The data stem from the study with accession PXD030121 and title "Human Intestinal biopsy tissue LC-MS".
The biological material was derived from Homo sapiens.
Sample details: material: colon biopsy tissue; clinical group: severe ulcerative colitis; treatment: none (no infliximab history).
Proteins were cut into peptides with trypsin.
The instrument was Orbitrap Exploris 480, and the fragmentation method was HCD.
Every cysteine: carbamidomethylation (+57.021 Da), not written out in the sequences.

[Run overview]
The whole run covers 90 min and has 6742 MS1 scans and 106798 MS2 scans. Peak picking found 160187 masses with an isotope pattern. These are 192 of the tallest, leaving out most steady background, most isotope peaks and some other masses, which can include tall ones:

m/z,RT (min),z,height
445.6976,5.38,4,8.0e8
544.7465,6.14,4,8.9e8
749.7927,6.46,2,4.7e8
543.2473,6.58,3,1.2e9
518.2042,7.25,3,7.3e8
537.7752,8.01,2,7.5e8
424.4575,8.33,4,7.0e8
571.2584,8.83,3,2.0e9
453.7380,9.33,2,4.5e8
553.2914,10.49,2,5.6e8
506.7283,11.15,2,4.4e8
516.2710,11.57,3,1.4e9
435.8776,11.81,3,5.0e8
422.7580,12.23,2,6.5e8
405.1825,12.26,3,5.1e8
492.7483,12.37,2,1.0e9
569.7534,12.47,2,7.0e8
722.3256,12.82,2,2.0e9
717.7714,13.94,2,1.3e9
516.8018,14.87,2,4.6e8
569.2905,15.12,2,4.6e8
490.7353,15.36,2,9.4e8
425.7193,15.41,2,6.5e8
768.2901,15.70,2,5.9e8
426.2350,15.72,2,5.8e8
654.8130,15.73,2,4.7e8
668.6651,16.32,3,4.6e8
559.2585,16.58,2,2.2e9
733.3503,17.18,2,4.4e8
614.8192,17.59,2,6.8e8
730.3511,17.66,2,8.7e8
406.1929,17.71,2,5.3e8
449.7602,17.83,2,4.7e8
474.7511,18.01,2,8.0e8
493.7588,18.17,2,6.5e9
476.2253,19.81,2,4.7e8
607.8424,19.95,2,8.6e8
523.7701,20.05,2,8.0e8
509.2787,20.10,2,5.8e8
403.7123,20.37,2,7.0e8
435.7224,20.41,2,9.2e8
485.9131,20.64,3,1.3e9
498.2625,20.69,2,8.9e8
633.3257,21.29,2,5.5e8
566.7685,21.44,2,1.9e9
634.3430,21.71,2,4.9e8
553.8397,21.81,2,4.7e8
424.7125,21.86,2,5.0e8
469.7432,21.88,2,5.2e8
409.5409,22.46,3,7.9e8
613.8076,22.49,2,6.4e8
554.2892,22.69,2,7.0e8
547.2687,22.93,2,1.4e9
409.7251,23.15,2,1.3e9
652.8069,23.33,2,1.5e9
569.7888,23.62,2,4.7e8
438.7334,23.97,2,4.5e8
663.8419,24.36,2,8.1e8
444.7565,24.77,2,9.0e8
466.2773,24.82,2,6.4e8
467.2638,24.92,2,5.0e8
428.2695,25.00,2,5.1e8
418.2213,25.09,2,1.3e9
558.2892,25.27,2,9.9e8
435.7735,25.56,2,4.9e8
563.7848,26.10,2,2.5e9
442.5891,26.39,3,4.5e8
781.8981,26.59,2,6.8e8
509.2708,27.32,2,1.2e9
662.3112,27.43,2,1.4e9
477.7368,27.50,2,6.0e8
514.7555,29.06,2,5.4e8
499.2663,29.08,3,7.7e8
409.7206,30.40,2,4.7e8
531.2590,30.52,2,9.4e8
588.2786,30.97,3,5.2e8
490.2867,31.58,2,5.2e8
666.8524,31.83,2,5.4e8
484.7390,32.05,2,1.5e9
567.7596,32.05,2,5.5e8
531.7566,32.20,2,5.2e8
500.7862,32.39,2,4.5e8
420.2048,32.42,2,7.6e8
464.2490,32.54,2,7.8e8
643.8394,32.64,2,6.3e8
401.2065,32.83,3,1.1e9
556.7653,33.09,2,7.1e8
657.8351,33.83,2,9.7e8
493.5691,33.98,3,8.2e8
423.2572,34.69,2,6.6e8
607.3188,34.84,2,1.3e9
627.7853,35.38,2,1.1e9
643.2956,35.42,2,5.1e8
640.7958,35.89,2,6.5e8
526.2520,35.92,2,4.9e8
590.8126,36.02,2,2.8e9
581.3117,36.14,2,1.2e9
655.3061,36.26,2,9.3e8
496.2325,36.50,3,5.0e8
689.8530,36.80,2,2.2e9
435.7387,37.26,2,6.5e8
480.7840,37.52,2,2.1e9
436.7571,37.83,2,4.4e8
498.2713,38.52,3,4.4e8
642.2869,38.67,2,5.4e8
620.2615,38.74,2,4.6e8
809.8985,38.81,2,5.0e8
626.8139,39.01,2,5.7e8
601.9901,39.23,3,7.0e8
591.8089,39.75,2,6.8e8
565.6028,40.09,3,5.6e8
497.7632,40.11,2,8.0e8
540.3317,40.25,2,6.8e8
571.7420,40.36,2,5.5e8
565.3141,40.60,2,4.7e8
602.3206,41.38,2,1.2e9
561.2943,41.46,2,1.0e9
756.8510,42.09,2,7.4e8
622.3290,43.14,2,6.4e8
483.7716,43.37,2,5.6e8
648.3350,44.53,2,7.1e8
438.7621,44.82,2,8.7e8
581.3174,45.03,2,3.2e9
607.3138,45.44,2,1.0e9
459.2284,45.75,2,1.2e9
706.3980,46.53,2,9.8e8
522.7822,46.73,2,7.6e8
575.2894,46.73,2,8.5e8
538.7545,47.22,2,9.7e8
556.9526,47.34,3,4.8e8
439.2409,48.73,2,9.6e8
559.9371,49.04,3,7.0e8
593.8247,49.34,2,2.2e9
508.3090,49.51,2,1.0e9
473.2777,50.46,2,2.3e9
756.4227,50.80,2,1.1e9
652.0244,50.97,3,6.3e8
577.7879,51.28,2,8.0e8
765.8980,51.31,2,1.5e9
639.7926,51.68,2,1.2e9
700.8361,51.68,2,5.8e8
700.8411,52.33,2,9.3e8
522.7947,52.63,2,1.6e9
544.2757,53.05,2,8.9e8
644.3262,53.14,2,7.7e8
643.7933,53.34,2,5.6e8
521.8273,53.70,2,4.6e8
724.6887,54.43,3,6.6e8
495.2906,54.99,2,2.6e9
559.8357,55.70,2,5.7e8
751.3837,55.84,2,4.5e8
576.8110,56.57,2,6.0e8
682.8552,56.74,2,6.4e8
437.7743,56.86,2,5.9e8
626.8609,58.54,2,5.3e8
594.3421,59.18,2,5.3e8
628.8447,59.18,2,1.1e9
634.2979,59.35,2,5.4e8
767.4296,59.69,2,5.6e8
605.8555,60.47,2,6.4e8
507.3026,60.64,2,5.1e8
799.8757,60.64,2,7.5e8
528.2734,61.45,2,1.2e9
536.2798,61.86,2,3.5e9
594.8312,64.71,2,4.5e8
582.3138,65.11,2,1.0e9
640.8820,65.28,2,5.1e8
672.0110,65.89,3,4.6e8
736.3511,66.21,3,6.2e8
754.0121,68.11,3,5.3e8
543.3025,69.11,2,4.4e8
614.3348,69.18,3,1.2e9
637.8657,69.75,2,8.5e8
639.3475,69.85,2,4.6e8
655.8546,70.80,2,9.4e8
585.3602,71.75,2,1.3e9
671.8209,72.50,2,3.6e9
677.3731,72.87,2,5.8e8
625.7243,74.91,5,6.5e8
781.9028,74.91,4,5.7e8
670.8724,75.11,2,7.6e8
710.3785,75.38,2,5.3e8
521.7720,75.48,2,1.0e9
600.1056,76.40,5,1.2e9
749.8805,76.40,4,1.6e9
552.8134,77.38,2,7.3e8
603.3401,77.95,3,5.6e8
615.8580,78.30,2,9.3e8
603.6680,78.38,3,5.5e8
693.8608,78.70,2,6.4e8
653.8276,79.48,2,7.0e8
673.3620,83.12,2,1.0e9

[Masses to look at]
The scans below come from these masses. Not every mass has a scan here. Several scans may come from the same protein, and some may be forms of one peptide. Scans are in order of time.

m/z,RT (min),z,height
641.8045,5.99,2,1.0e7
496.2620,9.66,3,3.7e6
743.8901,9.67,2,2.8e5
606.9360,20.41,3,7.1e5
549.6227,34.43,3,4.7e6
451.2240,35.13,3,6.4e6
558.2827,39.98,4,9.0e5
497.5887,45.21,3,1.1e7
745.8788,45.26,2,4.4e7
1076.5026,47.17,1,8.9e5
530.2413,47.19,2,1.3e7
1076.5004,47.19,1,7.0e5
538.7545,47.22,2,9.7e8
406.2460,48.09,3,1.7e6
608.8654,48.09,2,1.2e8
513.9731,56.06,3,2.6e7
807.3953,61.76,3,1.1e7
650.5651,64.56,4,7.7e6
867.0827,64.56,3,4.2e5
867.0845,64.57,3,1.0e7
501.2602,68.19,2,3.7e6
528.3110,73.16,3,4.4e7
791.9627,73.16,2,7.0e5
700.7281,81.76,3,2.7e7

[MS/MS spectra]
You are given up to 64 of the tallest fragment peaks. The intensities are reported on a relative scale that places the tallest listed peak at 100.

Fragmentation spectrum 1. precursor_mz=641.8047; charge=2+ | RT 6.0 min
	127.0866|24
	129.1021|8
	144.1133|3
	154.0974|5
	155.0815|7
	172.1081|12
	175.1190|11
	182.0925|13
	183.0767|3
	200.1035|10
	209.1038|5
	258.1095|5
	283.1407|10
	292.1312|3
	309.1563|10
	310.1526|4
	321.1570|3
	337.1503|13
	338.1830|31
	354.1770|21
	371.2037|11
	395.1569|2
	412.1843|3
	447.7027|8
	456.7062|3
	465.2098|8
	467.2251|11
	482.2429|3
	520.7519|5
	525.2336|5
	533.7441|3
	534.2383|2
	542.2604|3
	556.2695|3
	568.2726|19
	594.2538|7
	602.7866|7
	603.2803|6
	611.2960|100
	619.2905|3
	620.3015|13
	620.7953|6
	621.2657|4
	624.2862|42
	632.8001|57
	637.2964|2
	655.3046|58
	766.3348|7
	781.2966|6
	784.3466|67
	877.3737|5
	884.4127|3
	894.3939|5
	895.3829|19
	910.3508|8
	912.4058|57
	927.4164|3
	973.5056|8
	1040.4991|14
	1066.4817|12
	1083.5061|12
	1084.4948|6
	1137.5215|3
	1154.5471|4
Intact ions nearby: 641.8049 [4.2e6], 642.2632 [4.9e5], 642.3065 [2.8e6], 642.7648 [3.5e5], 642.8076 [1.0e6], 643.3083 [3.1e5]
Peaks accounted for: [(784.3466, "y6"), (655.3046, "y5"), (632.8001, "parent-H2O++"), (912.4058, "y7"), (338.1830, "y2"), (354.1770, "b3-NH3"), (568.2726, "y4"), (895.3829, "y7-NH3"), (182.0925, "b2-H2O"), (172.1081, "a2"), (1083.5061, "y8"), (1066.4817, "y8-NH3"), (371.2037, "b3"), (175.1190, "y1"), (467.2251, "y3"), (200.1035, "b2"), (447.7027, "y7-H2O++"), (766.3348, "y6-H2O"), (258.1095, "int QE"), (894.3939, "y7-H2O"), (1154.5471, "y9"), (533.7441, "y8-NH3++"), (542.2604, "y8++"), (927.4164, "b8-H2O"), (1137.5215, "y9-NH3"), (456.7062, "y7++"), (321.1570, "y2-NH3"), (183.0767, "b2-NH3"), (637.2964, "y5-H2O")]
Call: QAK(carb)QESTEYR (0.90)
Source protein: Vimentin (VIM, P08670)

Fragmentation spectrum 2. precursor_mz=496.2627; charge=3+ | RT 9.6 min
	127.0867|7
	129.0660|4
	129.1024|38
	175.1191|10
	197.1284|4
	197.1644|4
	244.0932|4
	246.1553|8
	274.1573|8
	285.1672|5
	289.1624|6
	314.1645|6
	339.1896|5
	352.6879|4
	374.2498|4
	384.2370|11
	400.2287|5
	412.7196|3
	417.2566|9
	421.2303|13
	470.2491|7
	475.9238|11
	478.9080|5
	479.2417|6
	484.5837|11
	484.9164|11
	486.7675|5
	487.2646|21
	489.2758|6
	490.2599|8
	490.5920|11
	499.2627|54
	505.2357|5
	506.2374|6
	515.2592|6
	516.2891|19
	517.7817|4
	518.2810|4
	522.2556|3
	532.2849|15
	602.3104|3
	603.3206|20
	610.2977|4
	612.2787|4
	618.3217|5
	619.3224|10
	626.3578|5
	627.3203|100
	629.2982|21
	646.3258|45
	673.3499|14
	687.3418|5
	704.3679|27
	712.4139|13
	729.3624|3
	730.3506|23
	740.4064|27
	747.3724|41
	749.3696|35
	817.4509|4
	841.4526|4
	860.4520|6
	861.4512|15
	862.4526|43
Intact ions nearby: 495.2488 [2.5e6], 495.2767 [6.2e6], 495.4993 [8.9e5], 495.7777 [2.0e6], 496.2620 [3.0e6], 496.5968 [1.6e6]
Peaks accounted for: [(627.3203, "b5"), (499.2627, "b4"), (646.3258, "y5"), (747.3724, "y6"), (740.4064, "b6"), (730.3506, "y6-NH3"), (629.2982, "y5-NH3"), (532.2849, "y4"), (712.4139, "a6"), (421.2303, "b7++"), (384.2370, "b3"), (490.5920, "parent-NH3+++"), (175.1191, "y1"), (417.2566, "y3"), (490.2599, "parent-H2O+++"), (246.1553, "y2"), (860.4520, "y7"), (515.2592, "y4-NH3"), (314.1645, "b5++"), (400.2287, "y3-NH3"), (285.1672, "b2"), (610.2977, "b5-NH3"), (244.0932, "int DQ"), (841.4526, "b7"), (729.3624, "y6-H2O"), (412.7196, "b7-NH3++")]
Call: RQVDQLTNDK(carb)AR (0.90)
Source protein: Vimentin (VIM, P08670)

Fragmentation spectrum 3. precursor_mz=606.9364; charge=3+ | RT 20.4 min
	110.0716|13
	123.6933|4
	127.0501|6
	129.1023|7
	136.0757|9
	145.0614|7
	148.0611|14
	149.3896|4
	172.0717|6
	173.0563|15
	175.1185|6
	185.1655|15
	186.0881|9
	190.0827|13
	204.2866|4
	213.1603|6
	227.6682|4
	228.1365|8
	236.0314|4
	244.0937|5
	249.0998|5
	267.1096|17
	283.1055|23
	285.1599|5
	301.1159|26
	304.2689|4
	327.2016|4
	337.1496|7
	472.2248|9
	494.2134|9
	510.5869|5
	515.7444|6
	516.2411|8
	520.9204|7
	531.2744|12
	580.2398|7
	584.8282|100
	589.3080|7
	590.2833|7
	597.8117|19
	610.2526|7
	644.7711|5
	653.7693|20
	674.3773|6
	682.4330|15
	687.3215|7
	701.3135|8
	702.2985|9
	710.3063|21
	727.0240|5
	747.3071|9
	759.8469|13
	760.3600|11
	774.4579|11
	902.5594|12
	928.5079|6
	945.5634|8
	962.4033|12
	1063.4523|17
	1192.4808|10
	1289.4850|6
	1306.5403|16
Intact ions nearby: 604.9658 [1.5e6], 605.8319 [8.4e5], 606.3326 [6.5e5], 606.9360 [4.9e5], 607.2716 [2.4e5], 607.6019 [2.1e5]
Peaks accounted for: [(301.1159, "b3"), (283.1055, "b3-H2O"), (710.3063, "y12++"), (653.7693, "y11++"), (1063.4523, "y9"), (1306.5403, "y11"), (173.0563, "b2"), (148.0611, "y1"), (110.0716, "immonium H"), (759.8469, "y13++"), (962.4033, "y8"), (1192.4808, "y10"), (747.3071, "y6"), (701.3135, "y12-H2O++"), (145.0614, "a2"), (610.2526, "y5"), (1289.4850, "y11-NH3"), (644.7711, "y11-H2O++"), (327.2016, "int VIN")]
Call: DGQVINETSQHHD(-h2o)DLE (0.45) / DGQVINETSQHHDD(-h2o)LE (0.45)
Too few site-determining ions to place the modification firmly.
Source protein: Vimentin (VIM, P08670)

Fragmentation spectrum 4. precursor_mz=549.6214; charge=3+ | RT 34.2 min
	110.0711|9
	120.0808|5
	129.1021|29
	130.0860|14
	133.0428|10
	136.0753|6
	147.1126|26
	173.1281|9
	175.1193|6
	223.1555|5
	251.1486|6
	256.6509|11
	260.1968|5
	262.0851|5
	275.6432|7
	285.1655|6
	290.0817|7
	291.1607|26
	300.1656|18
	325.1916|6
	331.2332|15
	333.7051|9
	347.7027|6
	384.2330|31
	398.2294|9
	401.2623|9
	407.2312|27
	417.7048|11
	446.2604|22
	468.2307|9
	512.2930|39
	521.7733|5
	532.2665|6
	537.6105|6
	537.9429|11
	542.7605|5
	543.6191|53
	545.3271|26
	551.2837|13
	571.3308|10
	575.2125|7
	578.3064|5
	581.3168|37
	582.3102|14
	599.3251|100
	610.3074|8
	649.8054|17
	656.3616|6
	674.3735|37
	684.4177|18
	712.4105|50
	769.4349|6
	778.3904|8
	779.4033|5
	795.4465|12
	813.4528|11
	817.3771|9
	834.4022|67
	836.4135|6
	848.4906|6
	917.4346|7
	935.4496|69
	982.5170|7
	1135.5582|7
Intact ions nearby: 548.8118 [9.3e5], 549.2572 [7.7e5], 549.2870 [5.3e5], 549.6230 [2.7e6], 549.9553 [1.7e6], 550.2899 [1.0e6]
Peaks accounted for: [(599.3251, "b5"), (935.4496, "y8"), (834.4022, "y7"), (543.6191, "parent-H2O+++"), (712.4105, "b6"), (512.2930, "b4"), (674.3735, "y6"), (581.3168, "b5-H2O"), (384.2330, "b3"), (129.1021, "y1-H2O"), (407.2312, "b7++"), (291.1607, "b5-H2O++"), (147.1126, "y1"), (545.3271, "y5"), (446.2604, "y4"), (300.1656, "b5++"), (684.4177, "a6"), (649.8054, "b11-H2O++"), (331.2332, "y3"), (130.0860, "y1-NH3"), (795.4465, "b7-H2O"), (256.6509, "b4++"), (417.7048, "y7++"), (813.4528, "b7"), (133.0428, "immonium C(cam)"), (571.3308, "a5"), (468.2307, "y8++"), (398.2294, "b7-H2O++"), (817.3771, "y7-NH3"), (290.0817, "int CE"), (917.4346, "y8-H2O"), (1135.5582, "y10"), (285.1655, "b2"), (656.3616, "y6-H2O"), (347.7027, "b6-H2O++"), (542.7605, "b9-H2O++"), (260.1968, "y2"), (262.0851, "int TC")]
Call: RQVQSLTCEVDALK (0.99)
Source protein: Vimentin (VIM, P08670)

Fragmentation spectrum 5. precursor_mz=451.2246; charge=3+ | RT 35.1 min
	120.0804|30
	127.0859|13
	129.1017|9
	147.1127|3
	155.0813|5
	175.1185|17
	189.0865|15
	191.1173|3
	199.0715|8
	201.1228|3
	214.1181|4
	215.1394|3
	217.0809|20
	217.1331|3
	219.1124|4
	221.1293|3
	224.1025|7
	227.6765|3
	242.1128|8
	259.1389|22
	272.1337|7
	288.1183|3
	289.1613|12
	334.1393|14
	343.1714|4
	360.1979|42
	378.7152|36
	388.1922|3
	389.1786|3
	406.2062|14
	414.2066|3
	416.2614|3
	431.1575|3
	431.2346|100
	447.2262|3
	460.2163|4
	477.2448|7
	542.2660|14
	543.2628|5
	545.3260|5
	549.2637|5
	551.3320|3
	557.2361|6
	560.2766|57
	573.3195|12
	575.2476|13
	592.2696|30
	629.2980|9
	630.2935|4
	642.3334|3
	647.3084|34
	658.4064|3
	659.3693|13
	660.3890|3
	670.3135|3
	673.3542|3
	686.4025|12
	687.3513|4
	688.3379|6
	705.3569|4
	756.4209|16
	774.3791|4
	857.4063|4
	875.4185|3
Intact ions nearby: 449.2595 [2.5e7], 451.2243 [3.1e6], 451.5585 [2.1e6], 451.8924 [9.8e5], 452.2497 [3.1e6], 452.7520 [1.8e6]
Peaks accounted for: [(431.2346, "y4"), (560.2766, "y5"), (360.1979, "y3"), (647.3084, "y6"), (592.2696, "b5"), (120.0804, "immonium F"), (259.1389, "b2"), (217.0809, "int SE"), (175.1185, "y1"), (189.0865, "int SE-CO"), (334.1393, "int FAD"), (542.2660, "y5-H2O"), (406.2062, "b3"), (575.2476, "b5-NH3"), (289.1613, "y2"), (629.2980, "y6-H2O"), (242.1128, "b2-NH3"), (199.0715, "int SE-H2O"), (477.2448, "b4"), (272.1337, "y2-NH3"), (705.3569, "b6"), (774.3791, "b7-H2O"), (857.4063, "y8-H2O"), (219.1124, "int FA"), (460.2163, "b4-NH3"), (343.1714, "y3-NH3"), (389.1786, "b3-NH3"), (201.1228, "int LS"), (191.1173, "int FA-CO"), (414.2066, "y4-NH3"), (288.1183, "int SEA"), (388.1922, "b3-H2O"), (875.4185, "y8")]
Call: SK(carb)FADLSEAANR (0.65) / (carb)-SKFADLSEAANR (0.25)
Too few site-determining ions to place the modification firmly.
Source protein: Vimentin (VIM, P08670)

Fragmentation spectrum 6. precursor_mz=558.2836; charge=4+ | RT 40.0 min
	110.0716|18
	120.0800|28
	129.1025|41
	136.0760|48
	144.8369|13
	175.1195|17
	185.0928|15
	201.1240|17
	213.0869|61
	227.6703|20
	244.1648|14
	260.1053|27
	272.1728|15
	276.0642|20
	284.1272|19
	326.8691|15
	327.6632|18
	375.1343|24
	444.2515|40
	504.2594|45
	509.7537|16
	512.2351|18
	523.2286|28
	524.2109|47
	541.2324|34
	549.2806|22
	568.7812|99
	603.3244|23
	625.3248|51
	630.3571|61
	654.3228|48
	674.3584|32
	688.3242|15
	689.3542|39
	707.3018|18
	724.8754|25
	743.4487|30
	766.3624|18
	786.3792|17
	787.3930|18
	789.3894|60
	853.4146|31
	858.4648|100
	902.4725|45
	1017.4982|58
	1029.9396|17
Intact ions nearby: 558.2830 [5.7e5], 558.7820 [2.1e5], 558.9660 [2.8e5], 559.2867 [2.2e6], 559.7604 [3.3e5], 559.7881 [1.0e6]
Peaks accounted for: [(568.7812, "b9++"), (625.3248, "b10++"), (654.3228, "y5"), (524.2109, "y4-NH3"), (504.2594, "b8++"), (689.3542, "b11++"), (541.2324, "y4"), (853.4146, "y7"), (523.2286, "y4-H2O"), (724.8754, "b12++"), (110.0716, "immonium H"), (327.6632, "y5++"), (766.3624, "b6")]
Call: KLHEEEIQELQAQIQEQH (0.90)
Source protein: Vimentin (VIM, P08670)

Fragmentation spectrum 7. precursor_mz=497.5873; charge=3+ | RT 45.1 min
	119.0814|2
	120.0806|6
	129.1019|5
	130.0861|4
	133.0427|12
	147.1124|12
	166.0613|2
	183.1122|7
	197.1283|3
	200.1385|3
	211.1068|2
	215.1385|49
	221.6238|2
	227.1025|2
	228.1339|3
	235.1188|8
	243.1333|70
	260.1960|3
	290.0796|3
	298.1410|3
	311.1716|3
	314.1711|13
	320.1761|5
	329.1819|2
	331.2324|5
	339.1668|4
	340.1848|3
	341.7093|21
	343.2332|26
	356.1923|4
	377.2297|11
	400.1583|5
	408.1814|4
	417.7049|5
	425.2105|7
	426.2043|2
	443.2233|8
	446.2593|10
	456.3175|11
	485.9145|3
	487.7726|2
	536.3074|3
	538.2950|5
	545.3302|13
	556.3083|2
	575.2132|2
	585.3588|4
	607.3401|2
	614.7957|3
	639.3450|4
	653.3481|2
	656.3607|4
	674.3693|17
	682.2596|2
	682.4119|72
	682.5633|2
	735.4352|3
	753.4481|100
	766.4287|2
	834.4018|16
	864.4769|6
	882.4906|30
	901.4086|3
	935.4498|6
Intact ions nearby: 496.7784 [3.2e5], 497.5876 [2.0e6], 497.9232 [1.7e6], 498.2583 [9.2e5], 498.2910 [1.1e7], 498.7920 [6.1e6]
Compared with scan 4, the neutral mass is about 156.10 Da lighter. Shared peaks include scan 4's y2, y3, y4, y5, y6, y7, y7++ and y8. Moved by the same mass: scan 4's b3 to 228.1339 (b2 here), b4 to 356.1923 (b3 here), b5 to 443.2233 (b4 here), b6 to 556.3083 (b5 here).
Peaks accounted for: [(674.3693, "y6"), (834.4018, "y7"), (545.3302, "y5"), (147.1124, "y1"), (133.0427, "immonium C(cam)"), (446.2593, "y4"), (443.2233, "b4"), (425.2105, "b4-H2O"), (935.4498, "y8"), (417.7049, "y7++"), (538.2950, "b5-H2O"), (129.1019, "y1-H2O"), (331.2324, "y3"), (339.1668, "b3-NH3"), (130.0861, "y1-NH3"), (639.3450, "b6-H2O"), (656.3607, "y6-H2O"), (356.1923, "b3"), (311.1716, "int QSL-H2O"), (228.1339, "b2"), (260.1960, "y2"), (200.1385, "a2"), (556.3083, "b5"), (329.1819, "int QSL"), (211.1068, "b2-NH3")]
Call: QVQSLTCEVDALK (0.99)
Source protein: Vimentin (VIM, P08670)

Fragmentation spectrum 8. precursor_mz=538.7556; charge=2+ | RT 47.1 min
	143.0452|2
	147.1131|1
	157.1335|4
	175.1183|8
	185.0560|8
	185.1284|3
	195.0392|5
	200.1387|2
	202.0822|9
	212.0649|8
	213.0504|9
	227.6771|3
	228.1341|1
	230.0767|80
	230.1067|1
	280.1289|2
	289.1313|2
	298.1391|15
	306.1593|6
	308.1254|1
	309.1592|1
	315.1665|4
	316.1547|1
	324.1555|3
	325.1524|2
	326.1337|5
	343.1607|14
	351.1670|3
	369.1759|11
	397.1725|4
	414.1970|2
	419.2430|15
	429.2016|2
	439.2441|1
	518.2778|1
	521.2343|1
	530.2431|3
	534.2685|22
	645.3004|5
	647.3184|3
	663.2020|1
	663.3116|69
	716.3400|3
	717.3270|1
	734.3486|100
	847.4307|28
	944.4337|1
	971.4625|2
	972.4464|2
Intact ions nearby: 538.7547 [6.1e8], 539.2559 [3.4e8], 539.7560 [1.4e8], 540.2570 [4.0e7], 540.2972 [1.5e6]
Peaks accounted for: [(734.3486, "y6"), (230.0767, "b2"), (663.3116, "y5"), (847.4307, "y7"), (534.2685, "y4"), (419.2430, "y3"), (343.1607, "b3"), (213.0504, "b2-NH3"), (202.0822, "a2"), (212.0649, "b2-H2O"), (175.1183, "y1"), (306.1593, "y2"), (645.3004, "y5-H2O"), (326.1337, "b3-NH3"), (315.1665, "a3"), (397.1725, "b4-NH3"), (157.1335, "int LA-CO"), (185.1284, "int LA"), (530.2431, "parent-NH3++"), (716.3400, "y6-H2O"), (325.1524, "b3-H2O"), (200.1387, "int NL-CO"), (414.1970, "b4"), (289.1313, "y2-NH3"), (228.1341, "int NL"), (717.3270, "y6-NH3")]
Call: DNLAEDIMR (0.99)
Source protein: Vimentin (VIM, P08670)

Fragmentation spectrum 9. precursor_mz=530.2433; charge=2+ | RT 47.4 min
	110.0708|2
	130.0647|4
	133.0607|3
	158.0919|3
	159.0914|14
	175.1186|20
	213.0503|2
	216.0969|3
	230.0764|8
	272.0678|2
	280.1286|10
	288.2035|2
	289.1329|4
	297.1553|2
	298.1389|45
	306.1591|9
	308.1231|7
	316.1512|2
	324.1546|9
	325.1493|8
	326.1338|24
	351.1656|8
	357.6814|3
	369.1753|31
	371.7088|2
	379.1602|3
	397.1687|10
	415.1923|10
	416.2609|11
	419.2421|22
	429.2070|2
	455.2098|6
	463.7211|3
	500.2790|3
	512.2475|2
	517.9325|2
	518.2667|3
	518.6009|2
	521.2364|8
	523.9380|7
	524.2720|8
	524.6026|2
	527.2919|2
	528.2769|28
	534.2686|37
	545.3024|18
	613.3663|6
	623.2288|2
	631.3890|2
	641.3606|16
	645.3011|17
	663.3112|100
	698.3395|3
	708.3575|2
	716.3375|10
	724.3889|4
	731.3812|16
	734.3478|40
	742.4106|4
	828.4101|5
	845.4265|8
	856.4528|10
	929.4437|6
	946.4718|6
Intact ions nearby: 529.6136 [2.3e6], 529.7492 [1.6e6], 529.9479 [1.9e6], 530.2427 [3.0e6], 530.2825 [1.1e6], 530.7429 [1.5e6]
Peaks accounted for: [(663.3112, "y5"), (298.1389, "a3"), (734.3478, "y6"), (534.2686, "y4"), (369.1753, "a4"), (326.1338, "b3"), (419.2421, "y3"), (175.1186, "y1"), (645.3011, "y5-H2O"), (716.3375, "y6-H2O"), (397.1687, "b4"), (306.1591, "y2"), (521.2364, "parent-H2O++"), (308.1231, "b3-H2O"), (289.1329, "y2-NH3"), (158.0919, "y1-NH3"), (463.7211, "y8-H2O++"), (379.1602, "b4-H2O"), (213.0503, "b2"), (623.2288, "b6-H2O")]
Call: DN(-nh3)LAEDIMR (0.40)
Source protein: Vimentin (VIM, P08670), if the peptide is right

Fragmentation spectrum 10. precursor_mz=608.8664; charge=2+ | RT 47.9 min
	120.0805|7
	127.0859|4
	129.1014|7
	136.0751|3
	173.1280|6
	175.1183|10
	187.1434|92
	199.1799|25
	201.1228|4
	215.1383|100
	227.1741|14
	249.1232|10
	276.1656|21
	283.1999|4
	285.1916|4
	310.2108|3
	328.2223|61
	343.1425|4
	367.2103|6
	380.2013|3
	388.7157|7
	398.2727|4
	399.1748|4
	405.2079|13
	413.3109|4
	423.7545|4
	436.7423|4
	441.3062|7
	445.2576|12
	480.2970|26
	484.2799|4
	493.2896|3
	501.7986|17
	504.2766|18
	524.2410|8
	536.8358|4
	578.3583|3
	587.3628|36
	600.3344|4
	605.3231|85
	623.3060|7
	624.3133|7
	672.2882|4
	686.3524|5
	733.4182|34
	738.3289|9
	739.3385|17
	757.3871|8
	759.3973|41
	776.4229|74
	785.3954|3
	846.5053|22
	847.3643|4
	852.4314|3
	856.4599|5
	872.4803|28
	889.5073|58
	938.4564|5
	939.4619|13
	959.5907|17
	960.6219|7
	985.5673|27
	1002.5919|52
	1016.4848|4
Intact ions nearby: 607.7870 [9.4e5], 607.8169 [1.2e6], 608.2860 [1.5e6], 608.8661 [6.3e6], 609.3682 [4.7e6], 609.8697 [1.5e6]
Peaks accounted for: [(215.1383, "b2"), (187.1434, "a2"), (605.3231, "y5"), (776.4229, "y6"), (328.2223, "b3"), (889.5073, "y7"), (1002.5919, "y8"), (759.3973, "y6-NH3"), (872.4803, "y7-NH3"), (985.5673, "y8-NH3"), (199.1799, "int LL-CO"), (276.1656, "y2"), (504.2766, "y4"), (501.7986, "y8++"), (227.1741, "int LL"), (405.2079, "y3"), (445.2576, "y7++"), (175.1183, "y1"), (388.7157, "y6++"), (441.3062, "b4"), (173.1280, "int TV-CO"), (285.1916, "int IK(carb)"), (398.2727, "int LIK(carb)"), (413.3109, "a4"), (201.1228, "int TV"), (436.7423, "y7-NH3++"), (380.2013, "y6-NH3++"), (310.2108, "b3-H2O"), (493.2896, "y8-NH3++")]
Call: TLLIK(carb)TVETR (0.90)
Source protein: Vimentin (VIM, P08670)

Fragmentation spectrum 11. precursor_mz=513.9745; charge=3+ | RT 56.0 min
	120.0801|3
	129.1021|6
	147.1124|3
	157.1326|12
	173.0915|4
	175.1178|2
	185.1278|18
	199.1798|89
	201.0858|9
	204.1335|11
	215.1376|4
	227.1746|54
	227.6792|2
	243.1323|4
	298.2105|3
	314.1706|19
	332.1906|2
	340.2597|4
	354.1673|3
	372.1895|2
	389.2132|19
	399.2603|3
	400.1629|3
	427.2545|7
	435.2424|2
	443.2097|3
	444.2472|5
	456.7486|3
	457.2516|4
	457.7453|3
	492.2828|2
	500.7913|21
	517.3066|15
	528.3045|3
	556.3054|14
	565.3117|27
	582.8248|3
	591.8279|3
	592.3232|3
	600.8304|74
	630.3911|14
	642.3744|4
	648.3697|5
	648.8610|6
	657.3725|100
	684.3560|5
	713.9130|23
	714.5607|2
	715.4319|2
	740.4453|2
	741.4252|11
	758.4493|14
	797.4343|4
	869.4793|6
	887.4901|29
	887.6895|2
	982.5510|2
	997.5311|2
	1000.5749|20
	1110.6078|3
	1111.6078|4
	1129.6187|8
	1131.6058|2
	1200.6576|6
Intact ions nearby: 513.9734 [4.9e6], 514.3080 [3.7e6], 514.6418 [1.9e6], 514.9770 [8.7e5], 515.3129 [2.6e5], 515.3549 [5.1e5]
Peaks accounted for: [(657.3725, "y12++"), (199.1798, "a2"), (600.8304, "y11++"), (227.1746, "b2"), (887.4901, "y8"), (565.3117, "y10++"), (713.9130, "y13++"), (500.7913, "y9++"), (1000.5749, "y9"), (314.1706, "int LAE"), (389.2132, "y4"), (185.1278, "int LA"), (517.3066, "y5"), (758.4493, "y7"), (556.3054, "y10-H2O++"), (630.3911, "y6"), (157.1326, "int LA-CO"), (741.4252, "y7-NH3"), (204.1335, "y2"), (201.0858, "int AE"), (1129.6187, "y10"), (427.2545, "int LLAE"), (648.8610, "y12-NH3++"), (869.4793, "y8-H2O"), (129.1021, "y1-H2O"), (1200.6576, "y11"), (444.2472, "y8++"), (648.3697, "y12-H2O++"), (215.1376, "int EL-CO"), (173.0915, "int AE-CO"), (1111.6078, "y10-H2O"), (243.1323, "int EL"), (340.2597, "b3"), (298.2105, "int LLA"), (443.2097, "int AELE"), (147.1124, "y1"), (592.3232, "y11-NH3++"), (591.8279, "y11-H2O++"), (435.2424, "y8-H2O++"), (372.1895, "y4-NH3"), (332.1906, "y3"), (492.2828, "y9-NH3++")]
Call: ILLAELEQLKGQGK (0.99)
Source protein: Vimentin (VIM, P08670)

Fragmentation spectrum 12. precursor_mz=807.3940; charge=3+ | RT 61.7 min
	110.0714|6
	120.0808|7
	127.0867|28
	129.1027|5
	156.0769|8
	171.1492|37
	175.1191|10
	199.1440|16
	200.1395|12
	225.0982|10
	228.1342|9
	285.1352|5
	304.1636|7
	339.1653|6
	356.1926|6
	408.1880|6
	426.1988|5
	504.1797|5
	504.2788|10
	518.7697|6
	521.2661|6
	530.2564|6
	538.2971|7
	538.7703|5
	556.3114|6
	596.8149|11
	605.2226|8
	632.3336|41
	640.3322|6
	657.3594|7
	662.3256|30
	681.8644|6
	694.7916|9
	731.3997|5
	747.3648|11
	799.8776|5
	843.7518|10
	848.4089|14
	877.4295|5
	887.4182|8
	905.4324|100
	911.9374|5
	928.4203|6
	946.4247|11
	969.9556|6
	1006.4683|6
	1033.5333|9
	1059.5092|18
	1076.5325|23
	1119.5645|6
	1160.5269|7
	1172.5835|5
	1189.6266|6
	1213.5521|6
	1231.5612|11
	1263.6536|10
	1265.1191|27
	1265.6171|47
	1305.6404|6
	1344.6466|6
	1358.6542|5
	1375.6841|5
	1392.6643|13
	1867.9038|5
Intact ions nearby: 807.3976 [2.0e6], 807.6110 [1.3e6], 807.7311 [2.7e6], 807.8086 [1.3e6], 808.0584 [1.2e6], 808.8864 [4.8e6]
Relative to scan 7, this peptide measures about 929.42 Da heavier. Shared peaks include that scan's b2, b3 and b5. Moved by the same mass: that scan's y1 to 1076.5325 (y9 here), y2 to 1189.6266 (y10 here), y4 to 1375.6841 (y12 here).
Peaks accounted for: [(905.4324, "y8"), (1076.5325, "y9"), (1059.5092, "y9-NH3"), (848.4089, "y7"), (200.1395, "a2"), (747.3648, "y6"), (1231.5612, "b11"), (946.4247, "b8"), (504.2788, "y4"), (175.1191, "y1"), (228.1342, "b2"), (887.4182, "y8-H2O"), (538.2971, "b5-H2O"), (657.3594, "b6"), (1160.5269, "b10"), (304.1636, "y2"), (1213.5521, "b11-H2O"), (339.1653, "b3-NH3"), (1189.6266, "y10"), (556.3114, "b5"), (1344.6466, "b12"), (640.3322, "b6-NH3"), (530.2564, "y9-NH3++"), (356.1926, "b3"), (928.4203, "b8-H2O"), (504.1797, "int CEVD"), (1172.5835, "y10-NH3"), (1375.6841, "y12"), (1358.6542, "y12-NH3"), (538.7703, "y9++"), (426.1988, "b4-NH3")]
Call: QVQSLTCEVDALK(carb)GTNESLER (0.90)
Source protein: Vimentin (VIM, P08670)

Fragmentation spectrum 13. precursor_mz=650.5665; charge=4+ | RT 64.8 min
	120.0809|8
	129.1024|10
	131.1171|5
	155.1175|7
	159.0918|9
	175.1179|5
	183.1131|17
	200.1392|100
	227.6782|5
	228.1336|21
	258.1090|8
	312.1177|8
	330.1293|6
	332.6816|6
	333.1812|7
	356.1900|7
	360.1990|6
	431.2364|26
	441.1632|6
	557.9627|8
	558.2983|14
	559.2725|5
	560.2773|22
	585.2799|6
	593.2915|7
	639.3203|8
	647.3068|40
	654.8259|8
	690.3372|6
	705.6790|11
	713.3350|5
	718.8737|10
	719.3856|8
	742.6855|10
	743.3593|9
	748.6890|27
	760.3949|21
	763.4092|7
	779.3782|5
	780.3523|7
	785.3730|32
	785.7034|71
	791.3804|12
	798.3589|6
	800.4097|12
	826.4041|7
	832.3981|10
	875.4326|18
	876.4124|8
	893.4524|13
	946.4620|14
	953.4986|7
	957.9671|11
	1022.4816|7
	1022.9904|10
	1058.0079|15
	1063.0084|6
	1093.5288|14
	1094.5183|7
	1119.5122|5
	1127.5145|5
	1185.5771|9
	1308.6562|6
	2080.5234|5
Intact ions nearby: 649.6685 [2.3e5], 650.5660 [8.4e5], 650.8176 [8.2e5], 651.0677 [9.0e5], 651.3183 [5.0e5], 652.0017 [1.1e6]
Peaks accounted for: [(200.1392, "a2"), (647.3068, "y6"), (748.6890, "y19+++"), (431.2364, "y4"), (560.2773, "y5"), (228.1336, "b2"), (760.3949, "y7"), (875.4326, "y8"), (1058.0079, "y18++"), (946.4620, "y9"), (1093.5288, "y10"), (893.4524, "y15++"), (800.4097, "y14++"), (791.3804, "y20+++"), (957.9671, "y16++"), (705.6790, "y18+++"), (1022.9904, "y17++ isotope"), (718.8737, "y13++"), (159.0918, "immonium W"), (743.3593, "y7-NH3"), (258.1090, "int QE"), (312.1177, "int EAE-H2O"), (654.8259, "y12++"), (120.0809, "immonium F"), (356.1900, "b3"), (1022.4816, "y17++"), (1308.6562, "y12"), (360.1990, "y3"), (330.1293, "int EAE"), (175.1179, "y1")]
Call: NLQEAEEWYKSKFADLSEAANR (0.99)
Source protein: Vimentin (VIM, P08670)

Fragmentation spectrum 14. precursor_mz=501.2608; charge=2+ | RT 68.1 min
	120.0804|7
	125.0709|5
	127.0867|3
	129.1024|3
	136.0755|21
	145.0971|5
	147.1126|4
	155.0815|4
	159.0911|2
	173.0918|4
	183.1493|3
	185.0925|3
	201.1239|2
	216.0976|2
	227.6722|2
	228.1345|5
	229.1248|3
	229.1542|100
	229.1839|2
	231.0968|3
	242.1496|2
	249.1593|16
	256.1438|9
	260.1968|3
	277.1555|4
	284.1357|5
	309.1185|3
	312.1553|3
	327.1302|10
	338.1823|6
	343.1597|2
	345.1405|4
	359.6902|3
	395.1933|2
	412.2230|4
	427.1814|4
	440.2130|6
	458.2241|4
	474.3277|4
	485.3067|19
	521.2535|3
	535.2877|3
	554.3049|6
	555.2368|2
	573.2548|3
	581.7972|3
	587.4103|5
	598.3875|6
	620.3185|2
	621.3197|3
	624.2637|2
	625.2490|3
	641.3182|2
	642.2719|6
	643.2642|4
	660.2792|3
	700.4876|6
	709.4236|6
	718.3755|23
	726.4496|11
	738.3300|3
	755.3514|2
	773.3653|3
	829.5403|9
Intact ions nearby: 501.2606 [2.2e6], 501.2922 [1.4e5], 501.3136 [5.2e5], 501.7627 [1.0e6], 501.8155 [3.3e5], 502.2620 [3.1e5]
Peaks accounted for: [(229.1542, "y2"), (327.1302, "b3-H2O"), (642.2719, "b6-H2O"), (440.2130, "b4-H2O"), (345.1405, "b3"), (458.2241, "b4"), (573.2548, "b5"), (231.0968, "b2"), (773.3653, "b7"), (660.2792, "b6"), (343.1597, "int NLD"), (555.2368, "b5-H2O"), (755.3514, "b7-H2O")]
Call: ETNLDSLPL (0.99)
Source protein: Vimentin (VIM, P08670)

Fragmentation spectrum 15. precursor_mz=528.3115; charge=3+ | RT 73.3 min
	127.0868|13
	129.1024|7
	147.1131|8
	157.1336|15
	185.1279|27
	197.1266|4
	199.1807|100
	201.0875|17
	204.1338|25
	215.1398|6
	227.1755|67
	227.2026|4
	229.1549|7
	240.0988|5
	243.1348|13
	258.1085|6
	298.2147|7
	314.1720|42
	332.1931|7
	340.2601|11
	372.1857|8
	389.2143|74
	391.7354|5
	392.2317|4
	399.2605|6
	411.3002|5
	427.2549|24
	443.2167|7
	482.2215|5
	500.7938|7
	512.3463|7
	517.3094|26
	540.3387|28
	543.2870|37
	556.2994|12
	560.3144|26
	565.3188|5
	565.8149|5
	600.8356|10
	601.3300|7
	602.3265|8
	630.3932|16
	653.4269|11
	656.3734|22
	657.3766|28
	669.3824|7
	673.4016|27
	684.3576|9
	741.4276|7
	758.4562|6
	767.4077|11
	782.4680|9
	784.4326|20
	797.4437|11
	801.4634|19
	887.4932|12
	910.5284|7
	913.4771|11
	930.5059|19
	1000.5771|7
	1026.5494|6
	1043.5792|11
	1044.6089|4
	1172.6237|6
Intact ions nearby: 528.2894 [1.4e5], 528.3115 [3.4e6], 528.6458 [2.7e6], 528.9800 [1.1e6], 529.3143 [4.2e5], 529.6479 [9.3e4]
Against scan 11, this peptide measures about 43.01 Da heavier. Shared peaks include scan 11's b2, b3, y1, y2, y3 and y4. Moved by the same mass: that scan's y5 to 560.3144, y6 to 673.4016, y7 to 801.4634, y8 to 930.5059, y9 to 1043.5792.
Peaks accounted for: [(199.1807, "a2"), (389.2143, "y4"), (227.1755, "b2"), (314.1720, "int LAE"), (543.2870, "y5-NH3"), (540.3387, "b5"), (673.4016, "y6"), (185.1279, "int LA"), (560.3144, "y5"), (204.1338, "y2"), (427.2549, "int LLAE"), (656.3734, "y6-NH3"), (784.4326, "y7-NH3"), (801.4634, "y7"), (930.5059, "y8"), (201.0875, "int AE"), (157.1336, "int LA-CO"), (243.1348, "int EL"), (340.2601, "b3"), (913.4771, "y8-NH3"), (1043.5792, "y9"), (653.4269, "b6"), (782.4680, "b7"), (372.1857, "y4-NH3"), (147.1131, "y1"), (332.1931, "y3"), (443.2167, "int AELE"), (129.1024, "y1-H2O"), (298.2147, "int LLA"), (512.3463, "a5"), (910.5284, "b8"), (215.1398, "int EL-CO"), (1026.5494, "y9-NH3"), (1172.6237, "y10"), (258.1085, "int EQ"), (411.3002, "b4"), (240.0988, "int EQ-H2O")]
Call: ILLAELEQLK(carb)GQGK (0.90)
Source protein: Vimentin (VIM, P08670)

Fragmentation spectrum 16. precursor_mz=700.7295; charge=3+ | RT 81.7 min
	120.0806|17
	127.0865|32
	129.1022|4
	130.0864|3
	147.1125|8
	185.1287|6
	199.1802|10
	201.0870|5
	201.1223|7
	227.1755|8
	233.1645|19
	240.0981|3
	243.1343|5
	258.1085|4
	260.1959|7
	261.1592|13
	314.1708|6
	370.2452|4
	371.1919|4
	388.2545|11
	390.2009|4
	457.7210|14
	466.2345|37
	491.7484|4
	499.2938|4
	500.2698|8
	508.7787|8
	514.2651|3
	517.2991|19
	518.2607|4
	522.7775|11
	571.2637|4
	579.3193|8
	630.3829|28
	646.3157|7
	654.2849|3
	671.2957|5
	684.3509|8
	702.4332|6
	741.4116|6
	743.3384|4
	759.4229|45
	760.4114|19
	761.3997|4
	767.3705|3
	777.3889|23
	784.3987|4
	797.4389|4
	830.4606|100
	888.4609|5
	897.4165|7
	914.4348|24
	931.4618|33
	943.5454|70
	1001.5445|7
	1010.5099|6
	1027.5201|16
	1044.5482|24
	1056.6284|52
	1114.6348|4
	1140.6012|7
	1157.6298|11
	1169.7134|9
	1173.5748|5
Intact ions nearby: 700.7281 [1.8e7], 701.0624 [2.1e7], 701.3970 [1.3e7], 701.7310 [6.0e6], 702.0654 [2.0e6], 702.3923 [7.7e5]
Peaks accounted for: [(830.4606, "y7"), (943.5454, "y8"), (1056.6284, "y9"), (759.4229, "y6"), (466.2345, "b7++"), (931.4618, "b7"), (630.3829, "y5"), (1044.5482, "b8"), (914.4348, "b7-NH3"), (517.2991, "y4"), (233.1645, "a2"), (120.0806, "immonium F"), (1027.5201, "b8-NH3"), (457.7210, "b7-NH3++"), (261.1592, "b2"), (522.7775, "b8++"), (388.2545, "y3"), (1157.6298, "b9"), (199.1802, "int IL-CO"), (1169.7134, "y10"), (500.2698, "y4-NH3"), (147.1125, "y1"), (227.1755, "int IL"), (579.3193, "b9++"), (646.3157, "b5"), (1140.6012, "b9-NH3"), (260.1959, "y2"), (741.4116, "y6-H2O"), (185.1287, "int LA"), (314.1708, "int LAE"), (243.1343, "int LE"), (201.0870, "int AE"), (371.1919, "int LEQ"), (390.2009, "b3"), (129.1022, "y1-H2O"), (518.2607, "b4"), (370.2452, "y3-H2O"), (258.1085, "int EQ"), (743.3384, "b6-NH3"), (514.2651, "b8-NH3++"), (130.0864, "y1-NH3"), (240.0981, "int EQ-H2O")]
Call: FLEQQNK(carb)ILLAELEQLK (0.90)
Source protein: Vimentin (VIM, P08670)

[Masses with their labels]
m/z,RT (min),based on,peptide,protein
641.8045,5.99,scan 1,QAK(carb)QESTEYR,VIM
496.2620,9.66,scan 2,RQVDQLTNDK(carb)AR,VIM
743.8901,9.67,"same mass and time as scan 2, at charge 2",RQVDQLTNDK(carb)AR,VIM
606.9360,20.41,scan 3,DGQVINETSQHHD(-h2o)DLE (site uncertain),VIM
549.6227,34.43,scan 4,RQVQSLTCEVDALK,VIM
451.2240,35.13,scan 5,SK(carb)FADLSEAANR (site uncertain),VIM
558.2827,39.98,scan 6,KLHEEEIQELQAQIQEQH,VIM
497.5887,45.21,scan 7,QVQSLTCEVDALK,VIM
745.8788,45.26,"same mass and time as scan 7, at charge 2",QVQSLTCEVDALK,VIM
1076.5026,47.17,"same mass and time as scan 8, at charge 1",DNLAEDIMR,VIM
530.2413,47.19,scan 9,DN(-nh3)LAEDIMR (only a guess),"VIM, if the peptide is right"
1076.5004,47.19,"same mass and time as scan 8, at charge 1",DNLAEDIMR,VIM
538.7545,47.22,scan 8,DNLAEDIMR,VIM
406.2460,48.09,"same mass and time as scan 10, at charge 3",TLLIK(carb)TVETR,VIM
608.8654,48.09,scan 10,TLLIK(carb)TVETR,VIM
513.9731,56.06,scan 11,ILLAELEQLKGQGK,VIM
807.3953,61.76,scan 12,QVQSLTCEVDALK(carb)GTNESLER,VIM
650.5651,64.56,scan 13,NLQEAEEWYKSKFADLSEAANR,VIM
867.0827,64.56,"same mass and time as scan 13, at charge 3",NLQEAEEWYKSKFADLSEAANR,VIM
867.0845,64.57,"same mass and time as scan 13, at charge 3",NLQEAEEWYKSKFADLSEAANR,VIM
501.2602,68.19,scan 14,ETNLDSLPL,VIM
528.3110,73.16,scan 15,ILLAELEQLK(carb)GQGK,VIM
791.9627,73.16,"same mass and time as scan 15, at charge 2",ILLAELEQLK(carb)GQGK,VIM
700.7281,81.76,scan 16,FLEQQNK(carb)ILLAELEQLK,VIM

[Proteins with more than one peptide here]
- Scans 1, 2, 3, 4, 5, 6, 7, 8, 10, 11, 12, 13, 14, 15 and 16: 14 peptides of Vimentin (VIM, P08670). These scans cover residues 123-143, 159-170, 176-184, 236-253, 283-304, 311-342, 425-433 and 441-466 of its 466 residues. Scan 9 may belong here too.